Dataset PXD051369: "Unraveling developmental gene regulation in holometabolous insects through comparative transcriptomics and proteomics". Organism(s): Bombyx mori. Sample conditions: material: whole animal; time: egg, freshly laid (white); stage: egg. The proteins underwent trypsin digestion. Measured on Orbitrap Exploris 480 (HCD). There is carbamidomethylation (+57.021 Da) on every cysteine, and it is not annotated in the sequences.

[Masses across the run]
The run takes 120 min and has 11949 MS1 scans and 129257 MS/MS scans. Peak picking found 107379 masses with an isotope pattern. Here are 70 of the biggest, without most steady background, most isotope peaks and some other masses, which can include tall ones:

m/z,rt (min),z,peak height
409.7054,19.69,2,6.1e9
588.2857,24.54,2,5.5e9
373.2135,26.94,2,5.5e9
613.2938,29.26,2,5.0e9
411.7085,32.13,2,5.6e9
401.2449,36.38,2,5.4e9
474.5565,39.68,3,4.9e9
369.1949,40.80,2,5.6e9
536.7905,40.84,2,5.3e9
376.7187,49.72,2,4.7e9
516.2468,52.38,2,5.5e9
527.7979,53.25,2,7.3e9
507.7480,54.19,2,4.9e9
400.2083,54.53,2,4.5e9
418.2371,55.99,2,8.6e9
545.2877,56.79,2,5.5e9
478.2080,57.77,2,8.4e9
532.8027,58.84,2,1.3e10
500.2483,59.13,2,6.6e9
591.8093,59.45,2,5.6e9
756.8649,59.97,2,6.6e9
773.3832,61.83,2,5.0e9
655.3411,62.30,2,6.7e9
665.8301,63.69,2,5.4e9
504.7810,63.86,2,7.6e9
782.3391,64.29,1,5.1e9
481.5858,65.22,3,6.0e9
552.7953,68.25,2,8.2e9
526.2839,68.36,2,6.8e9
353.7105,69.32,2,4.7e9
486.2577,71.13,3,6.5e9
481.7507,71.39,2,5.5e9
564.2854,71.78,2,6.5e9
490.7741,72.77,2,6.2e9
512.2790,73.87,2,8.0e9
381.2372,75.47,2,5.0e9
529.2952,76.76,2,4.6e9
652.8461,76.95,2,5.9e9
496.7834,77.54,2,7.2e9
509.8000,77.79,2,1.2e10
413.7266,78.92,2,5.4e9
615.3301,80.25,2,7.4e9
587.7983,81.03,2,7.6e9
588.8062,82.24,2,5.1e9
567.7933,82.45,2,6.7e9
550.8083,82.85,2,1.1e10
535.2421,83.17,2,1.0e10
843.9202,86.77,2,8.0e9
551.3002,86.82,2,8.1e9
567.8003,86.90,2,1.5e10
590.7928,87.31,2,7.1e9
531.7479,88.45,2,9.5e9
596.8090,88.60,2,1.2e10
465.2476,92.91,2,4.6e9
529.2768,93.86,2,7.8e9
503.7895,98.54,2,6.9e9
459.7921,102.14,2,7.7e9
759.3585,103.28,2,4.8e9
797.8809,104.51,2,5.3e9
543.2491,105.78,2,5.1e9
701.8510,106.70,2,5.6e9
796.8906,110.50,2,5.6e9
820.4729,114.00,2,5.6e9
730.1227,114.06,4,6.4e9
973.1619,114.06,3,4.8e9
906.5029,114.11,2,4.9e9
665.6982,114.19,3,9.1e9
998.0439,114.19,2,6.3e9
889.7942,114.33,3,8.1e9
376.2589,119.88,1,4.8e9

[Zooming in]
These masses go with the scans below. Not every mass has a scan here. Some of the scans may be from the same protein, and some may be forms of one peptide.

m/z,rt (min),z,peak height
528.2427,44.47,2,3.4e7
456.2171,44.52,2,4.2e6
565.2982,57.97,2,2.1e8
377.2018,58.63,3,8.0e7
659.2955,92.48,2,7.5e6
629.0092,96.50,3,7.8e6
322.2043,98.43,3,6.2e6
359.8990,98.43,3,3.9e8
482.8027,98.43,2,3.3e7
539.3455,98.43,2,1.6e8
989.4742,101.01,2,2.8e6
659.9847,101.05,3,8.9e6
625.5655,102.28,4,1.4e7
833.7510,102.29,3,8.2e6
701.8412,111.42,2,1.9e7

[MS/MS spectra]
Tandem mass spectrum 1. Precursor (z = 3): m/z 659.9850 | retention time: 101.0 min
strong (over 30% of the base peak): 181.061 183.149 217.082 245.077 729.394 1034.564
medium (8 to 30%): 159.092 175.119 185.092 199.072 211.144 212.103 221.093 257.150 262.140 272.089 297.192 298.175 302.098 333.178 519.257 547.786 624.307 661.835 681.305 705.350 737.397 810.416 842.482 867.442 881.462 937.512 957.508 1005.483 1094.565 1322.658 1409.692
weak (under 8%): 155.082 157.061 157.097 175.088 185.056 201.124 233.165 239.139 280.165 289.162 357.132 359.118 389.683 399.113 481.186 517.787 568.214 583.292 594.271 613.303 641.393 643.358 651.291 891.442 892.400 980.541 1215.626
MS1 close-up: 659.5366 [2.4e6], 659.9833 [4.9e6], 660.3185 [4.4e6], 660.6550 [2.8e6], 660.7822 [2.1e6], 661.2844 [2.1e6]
Proposed peptide: DEGGPISPMHDIPLWADK (prob. 99%)
Labelled peaks: 217.08 a2, 729.39 y6, 245.08 b2, 183.15 internal PI-CO, 159.09 imm. W, 705.35 y12²⁺, 1322.66 y11, 333.18 y3, 519.26 y4, 262.14 y2, 547.79 y9²⁺, 1094.57 y9, 661.84 y11²⁺, 957.51 y8, 298.18 internal PIS, 211.14 internal PI, 212.10 internal GGP, 302.10 b3, 867.44 y16²⁺, 842.48 y7, 1409.69 y12, 810.42 y14²⁺, 185.09 internal SP, 594.27 internal PMHDI, 359.12 b4, 280.17 internal PIS-H2O, 481.19 internal PMHD, 155.08 internal GP, 613.30 y10²⁺, 201.12 internal IS, 583.29 internal PLWAD, 157.10 internal SP-CO

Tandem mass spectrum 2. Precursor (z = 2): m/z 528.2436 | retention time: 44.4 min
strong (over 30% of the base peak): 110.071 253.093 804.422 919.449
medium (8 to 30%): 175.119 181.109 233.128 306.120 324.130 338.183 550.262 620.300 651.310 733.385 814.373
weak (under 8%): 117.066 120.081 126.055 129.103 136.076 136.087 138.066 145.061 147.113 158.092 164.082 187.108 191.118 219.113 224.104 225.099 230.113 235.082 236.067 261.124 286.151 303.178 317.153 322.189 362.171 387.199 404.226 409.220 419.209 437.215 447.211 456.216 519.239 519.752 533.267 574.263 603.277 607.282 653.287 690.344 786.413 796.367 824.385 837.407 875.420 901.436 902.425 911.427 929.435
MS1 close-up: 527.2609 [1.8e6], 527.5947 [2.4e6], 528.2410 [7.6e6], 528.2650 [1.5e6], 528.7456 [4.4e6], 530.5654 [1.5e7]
Proposed peptide: GSPYTPDYR (prob. 99%)
Labelled peaks: 338.18 y2, 651.31 y5, 175.12 y1, 814.37 y6, 550.26 y4, 911.43 y7, 136.08 imm. Y, 796.37 y6-H2O, 158.09 y1-NH3, 456.22 y7²⁺, 447.21 y7-H2O²⁺, 117.07 a2, 145.06 b2, 224.10 b3-H2O, 603.28 b6, 317.15 y5-H2O²⁺, 519.24 prec-H2O²⁺

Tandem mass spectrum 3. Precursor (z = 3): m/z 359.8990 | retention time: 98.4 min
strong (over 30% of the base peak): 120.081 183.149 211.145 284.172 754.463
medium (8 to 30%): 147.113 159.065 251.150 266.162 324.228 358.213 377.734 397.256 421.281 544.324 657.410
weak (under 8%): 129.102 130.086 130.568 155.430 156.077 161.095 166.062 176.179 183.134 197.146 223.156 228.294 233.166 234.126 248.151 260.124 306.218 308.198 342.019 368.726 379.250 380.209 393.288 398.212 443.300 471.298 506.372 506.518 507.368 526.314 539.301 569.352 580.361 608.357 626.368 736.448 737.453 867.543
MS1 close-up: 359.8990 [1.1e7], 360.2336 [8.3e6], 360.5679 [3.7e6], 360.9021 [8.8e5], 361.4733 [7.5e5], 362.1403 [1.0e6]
Proposed peptide: LPLPLFIHK (prob. 99%)
Labelled peaks: 183.15 a2, 211.15 b2, 284.17 y2, 754.46 y6, 120.08 imm. F, 544.32 y4, 266.16 y2-H2O, 377.73 y6²⁺, 358.21 internal PLF, 397.26 y3, 657.41 y5, 251.15 internal IH, 421.28 b4, 147.11 y1, 324.23 b3, 129.10 y1-H2O, 608.36 internal PLFIH, 471.30 internal LPLF, 308.20 internal PLP, 130.09 y1-NH3, 306.22 b3-H2O, 393.29 a4, 526.31 y4-H2O, 867.54 y7, 223.16 internal IH-CO

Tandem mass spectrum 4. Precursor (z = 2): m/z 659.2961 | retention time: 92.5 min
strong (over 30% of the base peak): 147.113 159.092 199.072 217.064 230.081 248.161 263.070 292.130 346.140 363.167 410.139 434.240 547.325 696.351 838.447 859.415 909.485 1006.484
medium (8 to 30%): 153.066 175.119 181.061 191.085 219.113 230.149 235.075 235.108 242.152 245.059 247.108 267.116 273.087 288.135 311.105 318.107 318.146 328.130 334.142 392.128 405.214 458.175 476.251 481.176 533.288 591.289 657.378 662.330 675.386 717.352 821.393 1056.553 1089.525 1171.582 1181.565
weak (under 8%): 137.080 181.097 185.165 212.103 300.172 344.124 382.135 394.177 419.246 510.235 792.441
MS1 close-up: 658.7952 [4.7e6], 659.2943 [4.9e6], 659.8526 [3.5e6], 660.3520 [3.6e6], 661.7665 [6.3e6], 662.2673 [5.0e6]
Proposed peptide: YM[Oxidation]FYYNLMR with an M+1 precursor (prob. 99%)
Labelled peaks: 1006.48 y7, 859.42 y6, 696.35 y5, 311.11 b2, 247.11 b2-CH4SO, 175.12 y1, 533.29 y4, 1089.53 y8-CH4SO, 458.18 b3, 419.25 y3, 394.18 b3-CH4SO

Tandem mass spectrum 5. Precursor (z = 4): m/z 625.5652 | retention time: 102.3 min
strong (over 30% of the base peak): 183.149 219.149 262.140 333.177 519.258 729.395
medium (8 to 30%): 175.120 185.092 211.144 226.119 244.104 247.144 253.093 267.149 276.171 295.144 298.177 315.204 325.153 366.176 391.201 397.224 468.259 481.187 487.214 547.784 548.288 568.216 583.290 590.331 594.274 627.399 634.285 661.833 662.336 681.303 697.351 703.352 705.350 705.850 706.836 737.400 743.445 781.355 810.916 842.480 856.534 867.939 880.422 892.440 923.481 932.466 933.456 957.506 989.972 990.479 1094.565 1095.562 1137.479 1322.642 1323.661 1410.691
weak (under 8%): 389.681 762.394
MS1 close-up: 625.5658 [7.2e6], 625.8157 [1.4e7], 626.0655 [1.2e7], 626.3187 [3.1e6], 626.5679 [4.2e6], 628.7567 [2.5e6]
Compared with scan 1, this peptide measures about 521.30 Da heavier. Shared peaks include scan 1's y4, y6, y7, y8, y9, y9²⁺, y11²⁺ and y12²⁺. Moved by the same mass: that scan's b4 to 880.42 (b8 here).
Proposed peptide: VFFKDEGGPISPMHDIPLWADK (prob. 99%)
Labelled peaks: 219.15 a2, 729.40 y6, 262.14 y2, 183.15 internal PI-CO, 333.18 y3, 519.26 y4, 705.85 y12²⁺ 13C, 548.29 y9²⁺ 13C, 247.14 b2, 957.51 y8, 547.78 y9²⁺, 267.15 internal FF-CO, 880.42 b8, 276.17 internal FK, 842.48 y7, 662.34 y11²⁺ 13C, 211.14 internal PI, 705.35 y12²⁺, 481.19 internal PMHD, 1095.56 y9 13C, 1094.57 y9, 253.09 internal HD, 583.29 internal PLWAD, 661.83 y11²⁺, 594.27 internal PMHDI, 391.20 internal FKD, 366.18 internal HDI, 468.26 internal PLWA, 185.09 internal SP, 703.35 b13²⁺, 298.18 internal PIS, 397.22 internal PLW, 295.14 internal FF

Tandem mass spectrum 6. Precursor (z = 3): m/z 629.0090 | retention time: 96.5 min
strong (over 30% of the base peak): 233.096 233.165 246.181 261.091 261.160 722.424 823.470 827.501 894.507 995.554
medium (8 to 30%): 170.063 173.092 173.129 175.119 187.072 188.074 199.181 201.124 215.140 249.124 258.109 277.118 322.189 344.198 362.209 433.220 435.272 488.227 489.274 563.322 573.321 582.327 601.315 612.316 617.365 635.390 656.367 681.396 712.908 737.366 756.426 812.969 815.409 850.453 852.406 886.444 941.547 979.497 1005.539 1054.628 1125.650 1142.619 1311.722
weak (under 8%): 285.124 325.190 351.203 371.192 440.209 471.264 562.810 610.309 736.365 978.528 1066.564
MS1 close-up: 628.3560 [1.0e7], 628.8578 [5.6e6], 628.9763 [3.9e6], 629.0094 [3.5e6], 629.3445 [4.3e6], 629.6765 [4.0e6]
Proposed peptide: MEISLGEALNPIKQDVK (prob. 99%)
Labelled peaks: 261.09 b2, 233.10 a2, 827.50 y7, 246.18 y2, 941.55 y8, 258.11 internal GEA, 656.37 y12²⁺, 756.43 y14²⁺, 489.27 y4, 617.37 y5, 1054.63 y9, 582.33 internal PIKQD, 1311.72 y12, 712.91 y13²⁺, 681.40 internal PIKQDV, 812.97 y15²⁺, 371.19 internal LGEA, 325.19 internal LNP
Apparently also in the isolation window: IFTATSSIIFR/2 at m/z 628.36, with 175.12 y1, 261.16 b2, 322.19 y2, 362.21 b3, 435.27 y3, 635.39 y5, 722.42 y6, 823.47 y7, 894.51 y8, 995.55 y9, 1142.62 y10

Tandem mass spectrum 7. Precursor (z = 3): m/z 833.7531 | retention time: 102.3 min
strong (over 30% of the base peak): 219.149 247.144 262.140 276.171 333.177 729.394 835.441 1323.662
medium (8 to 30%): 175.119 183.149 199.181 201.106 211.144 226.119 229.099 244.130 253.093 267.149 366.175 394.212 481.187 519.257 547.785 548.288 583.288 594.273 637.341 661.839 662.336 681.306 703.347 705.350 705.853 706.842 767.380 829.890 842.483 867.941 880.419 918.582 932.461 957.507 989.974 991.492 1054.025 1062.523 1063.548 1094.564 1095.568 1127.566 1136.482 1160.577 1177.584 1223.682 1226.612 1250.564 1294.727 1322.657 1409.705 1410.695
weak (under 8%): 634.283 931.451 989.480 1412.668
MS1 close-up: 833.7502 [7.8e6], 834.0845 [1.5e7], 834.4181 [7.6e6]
The same neutral mass as scan 5, at another charge and at about the same time. The peaks in common include that scan's y4, y6, y7, y8, y9, y9²⁺, y11²⁺ and y12²⁺.
Proposed peptide: VFFKDEGGPISPMHDIPLWADK (prob. 99%)
Labelled peaks: 219.15 a2, 729.39 y6, 247.14 b2, 262.14 y2, 333.18 y3, 276.17 internal FK, 1323.66 y11 13C, 519.26 y4, 548.29 y9²⁺ 13C, 547.79 y9²⁺, 1322.66 y11, 880.42 b8, 183.15 internal PI-CO, 957.51 y8, 842.48 y7, 1095.57 y9 13C, 211.14 internal PI, 1094.56 y9, 705.85 y12²⁺ 13C, 481.19 internal PMHD, 705.35 y12²⁺, 583.29 internal PLWAD, 594.27 internal PMHDI, 229.10 internal PM, 253.09 internal HD, 1177.58 b11, 703.35 b13²⁺, 244.13 y2-H2O, 201.11 internal PM-CO, 661.84 y11²⁺, 1409.71 y12, 1160.58 b11-NH3, 637.34 b5, 366.18 internal HDI, 394.21 b3, 989.48 y18²⁺

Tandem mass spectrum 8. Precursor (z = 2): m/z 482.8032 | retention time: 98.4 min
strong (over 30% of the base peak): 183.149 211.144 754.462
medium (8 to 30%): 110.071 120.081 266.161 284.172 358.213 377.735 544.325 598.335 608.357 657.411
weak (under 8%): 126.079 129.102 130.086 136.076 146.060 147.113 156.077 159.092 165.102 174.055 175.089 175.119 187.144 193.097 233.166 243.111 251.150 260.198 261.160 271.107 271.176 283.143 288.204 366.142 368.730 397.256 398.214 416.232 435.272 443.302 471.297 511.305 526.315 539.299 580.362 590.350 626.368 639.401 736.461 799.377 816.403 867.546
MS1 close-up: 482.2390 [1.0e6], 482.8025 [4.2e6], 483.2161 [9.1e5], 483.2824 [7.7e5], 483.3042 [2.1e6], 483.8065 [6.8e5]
Compared with scan 3, this peptide measures about 113.08 Da lighter. The two peak together, so the shorter may have broken off the longer in the ion source. Shared peaks include scan 3's y1, y2, y3, y4, y5, y6, y6²⁺ and y7. Moved by the same mass: that scan's b3 to 211.14 (b2 here).
Proposed peptide: PLPLFIHK (prob. 99%)
Labelled peaks: 183.15 a2, 754.46 y6, 211.14 b2, 120.08 imm. F, 284.17 y2, 358.21 internal PLF, 377.74 y6²⁺, 266.16 y2-H2O, 608.36 internal PLFIH, 544.33 y4, 110.07 imm. H, 657.41 y5, 147.11 y1, 129.10 y1-H2O, 471.30 internal LPLF, 397.26 y3, 130.09 y1-NH3, 251.15 internal IH, 867.55 y7, 526.32 y4-H2O, 233.17 internal LF-CO, 261.16 internal LF, 511.31 internal LFIH

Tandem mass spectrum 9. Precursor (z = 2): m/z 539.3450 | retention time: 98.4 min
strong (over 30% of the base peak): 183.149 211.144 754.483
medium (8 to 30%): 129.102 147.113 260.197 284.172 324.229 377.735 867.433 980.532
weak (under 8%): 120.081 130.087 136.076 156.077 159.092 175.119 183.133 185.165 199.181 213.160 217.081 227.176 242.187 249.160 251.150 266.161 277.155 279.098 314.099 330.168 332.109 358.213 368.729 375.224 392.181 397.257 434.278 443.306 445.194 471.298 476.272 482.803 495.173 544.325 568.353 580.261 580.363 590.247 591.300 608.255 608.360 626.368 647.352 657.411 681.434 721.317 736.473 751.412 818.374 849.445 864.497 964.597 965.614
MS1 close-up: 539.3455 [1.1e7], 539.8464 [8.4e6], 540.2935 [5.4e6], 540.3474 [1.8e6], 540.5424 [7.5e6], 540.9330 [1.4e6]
The same neutral mass as scan 3, in a different charge state and at about the same time. Recurring here: that scan's b2, b3, y1, y2, y3, y4, y5 and y6²⁺.
Proposed peptide: LPLPLFIHK (prob. 99%)
Labelled peaks: 183.15 a2, 211.14 b2, 147.11 y1, 284.17 y2, 129.10 y1-H2O, 377.74 y6²⁺, 324.23 b3, 358.21 internal PLF, 130.09 y1-NH3, 266.16 y2-H2O, 608.36 internal PLFIH, 120.08 imm. F, 544.33 y4, 471.30 internal LPLF, 964.60 y8, 397.26 y3, 657.41 y5, 251.15 internal IH, 482.80 y8²⁺, 681.43 b6, 568.35 internal PLPLF, 434.28 y7²⁺

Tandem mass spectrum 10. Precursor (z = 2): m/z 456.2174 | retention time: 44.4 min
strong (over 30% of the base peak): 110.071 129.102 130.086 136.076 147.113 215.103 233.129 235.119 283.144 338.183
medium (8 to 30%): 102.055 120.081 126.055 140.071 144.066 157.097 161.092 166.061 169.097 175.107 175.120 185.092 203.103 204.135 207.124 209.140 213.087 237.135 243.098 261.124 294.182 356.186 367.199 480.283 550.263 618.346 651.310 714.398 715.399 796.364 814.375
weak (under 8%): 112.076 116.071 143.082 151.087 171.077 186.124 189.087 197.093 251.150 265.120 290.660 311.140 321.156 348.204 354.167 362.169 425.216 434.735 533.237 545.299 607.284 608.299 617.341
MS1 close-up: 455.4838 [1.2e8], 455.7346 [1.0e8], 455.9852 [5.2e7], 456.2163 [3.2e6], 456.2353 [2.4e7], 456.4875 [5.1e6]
Relative to scan 2, this peptide measures about 144.05 Da lighter. Shared peaks include scan 2's y1, y2, y4, y5 and y6.
Proposed peptide: PYTPDYR (prob. 98%)
Labelled peaks: 338.18 y2, 233.13 a2, 136.08 imm. Y, 261.12 b2, 814.38 y6, 651.31 y5, 550.26 y4, 175.12 y1, 796.36 y6-H2O, 533.24 y4-NH3, 362.17 b3, 321.16 y2-NH3

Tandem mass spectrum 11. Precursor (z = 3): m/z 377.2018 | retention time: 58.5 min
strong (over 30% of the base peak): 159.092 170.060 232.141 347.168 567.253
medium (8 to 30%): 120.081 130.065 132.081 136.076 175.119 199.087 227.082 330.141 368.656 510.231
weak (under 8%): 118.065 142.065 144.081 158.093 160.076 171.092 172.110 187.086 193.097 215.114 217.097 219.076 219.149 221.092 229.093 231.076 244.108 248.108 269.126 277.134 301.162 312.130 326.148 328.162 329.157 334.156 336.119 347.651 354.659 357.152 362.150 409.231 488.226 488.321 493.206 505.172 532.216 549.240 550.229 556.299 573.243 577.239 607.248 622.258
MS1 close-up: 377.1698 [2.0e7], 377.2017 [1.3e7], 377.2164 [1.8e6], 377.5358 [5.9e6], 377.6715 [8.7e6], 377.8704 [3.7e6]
Proposed peptide: FVNNVFPHR (prob. 90%)
Labelled peaks: 120.08 imm. F, 175.12 y1, 409.23 y3, 158.09 y1-NH3, 556.30 y4, 219.15 a2

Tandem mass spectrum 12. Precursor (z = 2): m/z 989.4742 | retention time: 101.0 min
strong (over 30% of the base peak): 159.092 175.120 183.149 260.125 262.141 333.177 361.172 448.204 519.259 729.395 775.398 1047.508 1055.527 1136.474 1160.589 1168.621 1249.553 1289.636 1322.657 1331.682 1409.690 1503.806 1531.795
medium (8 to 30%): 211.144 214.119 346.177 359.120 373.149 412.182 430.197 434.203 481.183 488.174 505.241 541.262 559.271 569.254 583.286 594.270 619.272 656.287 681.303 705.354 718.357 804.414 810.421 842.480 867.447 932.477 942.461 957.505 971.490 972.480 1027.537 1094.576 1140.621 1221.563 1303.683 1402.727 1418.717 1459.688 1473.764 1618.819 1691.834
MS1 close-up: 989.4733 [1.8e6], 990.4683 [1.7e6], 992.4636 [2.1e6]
The same neutral mass as scan 1, in a different charge state and at about the same time. Recurring here: scan 1's y7, y8, y9, y11, y12, y12²⁺, y14²⁺ and y16²⁺.
Proposed peptide: DEGGPISPMHDIPLWADK (prob. 99%)
Labelled peaks: 729.40 y6, 1322.66 y11, 519.26 y4, 159.09 imm. W, 333.18 y3, 1249.55 b12, 262.14 y2, 1136.47 b11, 1409.69 y12, 1459.69 b14, 842.48 y7, 594.27 internal PMHDI, 1094.58 y9, 957.51 y8, 705.35 y12²⁺, 373.15 internal WAD, 359.12 b4, 541.26 a6, 656.29 b7, 1221.56 a12, 867.45 y16²⁺, 810.42 y14²⁺, 583.29 internal PLWAD, 569.25 b6

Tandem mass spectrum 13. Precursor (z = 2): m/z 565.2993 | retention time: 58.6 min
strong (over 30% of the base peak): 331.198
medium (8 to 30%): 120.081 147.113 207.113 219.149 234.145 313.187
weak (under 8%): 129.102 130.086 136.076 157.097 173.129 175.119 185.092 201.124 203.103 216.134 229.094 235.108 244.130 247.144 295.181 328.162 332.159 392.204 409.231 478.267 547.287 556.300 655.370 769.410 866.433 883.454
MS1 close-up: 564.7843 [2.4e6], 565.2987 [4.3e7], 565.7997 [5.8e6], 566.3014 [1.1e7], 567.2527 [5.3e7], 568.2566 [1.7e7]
Same neutral mass as scan 11, in a different charge state and at about the same time. Shared peaks include that scan's y1, y3 and y4.
Proposed peptide: FVNNVFPHR (prob. 99%)
Labelled peaks: 120.08 imm. F, 219.15 a2, 883.45 y7, 556.30 y4, 409.23 y3, 175.12 y1, 769.41 y6, 247.14 b2, 655.37 y5, 866.43 y7-NH3, 328.16 internal VNN, 392.20 y3-NH3

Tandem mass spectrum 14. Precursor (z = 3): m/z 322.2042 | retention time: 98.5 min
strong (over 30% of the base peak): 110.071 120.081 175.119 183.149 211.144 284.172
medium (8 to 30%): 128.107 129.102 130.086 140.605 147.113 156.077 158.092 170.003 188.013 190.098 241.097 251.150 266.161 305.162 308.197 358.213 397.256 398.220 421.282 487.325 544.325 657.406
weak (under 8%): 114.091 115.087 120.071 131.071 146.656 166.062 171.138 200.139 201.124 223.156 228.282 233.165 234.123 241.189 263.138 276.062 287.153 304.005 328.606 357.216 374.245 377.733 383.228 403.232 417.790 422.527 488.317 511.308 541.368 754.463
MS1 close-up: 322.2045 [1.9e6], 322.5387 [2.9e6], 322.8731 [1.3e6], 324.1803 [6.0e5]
The same neutral mass as scan 8, in a different charge state and at about the same time. Shared peaks include scan 8's b2, y1, y2, y3, y4, y5, y6 and y6²⁺.
Proposed peptide: PLPLFIHK (prob. 99%)
Labelled peaks: 183.15 a2, 120.08 imm. F, 211.14 b2, 110.07 imm. H, 284.17 y2, 266.16 y2-H2O, 308.20 b3, 251.15 internal IH, 544.33 y4, 129.10 y1-H2O, 130.09 y1-NH3, 147.11 y1, 358.21 internal PLF, 397.26 y3, 398.22 internal FIH, 657.41 y5, 421.28 b4, 377.73 y6²⁺, 223.16 internal IH-CO, 754.46 y6, 374.25 internal LFI

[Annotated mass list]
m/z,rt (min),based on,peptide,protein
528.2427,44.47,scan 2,GSPYTPDYR,Inorganic pyrophosphatase (A0A8R2AGM7)
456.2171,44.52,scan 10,PYTPDYR,Inorganic pyrophosphatase (A0A8R2AGM7)
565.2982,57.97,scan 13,FVNNVFPHR,Inorganic pyrophosphatase (A0A8R2AGM7)
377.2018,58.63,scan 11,FVNNVFPHR,Inorganic pyrophosphatase (A0A8R2AGM7)
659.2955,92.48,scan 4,YM[Oxidation]FYYNLMR with an M+1 precursor,BmSDR1
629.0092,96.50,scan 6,MEISLGEALNPIKQDVK,Inorganic pyrophosphatase (A0A8R2AGM7)
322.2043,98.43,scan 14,PLPLFIHK,BmSDR1
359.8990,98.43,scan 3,LPLPLFIHK,BmSDR1
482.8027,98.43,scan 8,PLPLFIHK,BmSDR1
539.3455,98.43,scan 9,LPLPLFIHK,BmSDR1
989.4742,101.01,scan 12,DEGGPISPMHDIPLWADK,Inorganic pyrophosphatase (A0A8R2AGM7)
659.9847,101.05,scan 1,DEGGPISPMHDIPLWADK,Inorganic pyrophosphatase (A0A8R2AGM7)
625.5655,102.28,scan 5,VFFKDEGGPISPMHDIPLWADK,Inorganic pyrophosphatase (A0A8R2AGM7)
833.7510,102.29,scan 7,VFFKDEGGPISPMHDIPLWADK,Inorganic pyrophosphatase (A0A8R2AGM7)
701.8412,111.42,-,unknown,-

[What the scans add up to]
- Scans 1, 2, 5, 6, 7, 10, 11, 12 and 13: 6 peptides of Inorganic pyrophosphatase (A0A8R2AGM7). These scans cover residues 54-84, 103-119 and 125-133 of its 334 residues.
- Scans 3, 4, 8, 9 and 14: 3 peptides of Short-chain dehydrogenase/reductase (BmSDR1, D4Q9I1). These scans cover residues 276-293 of its 306 residues.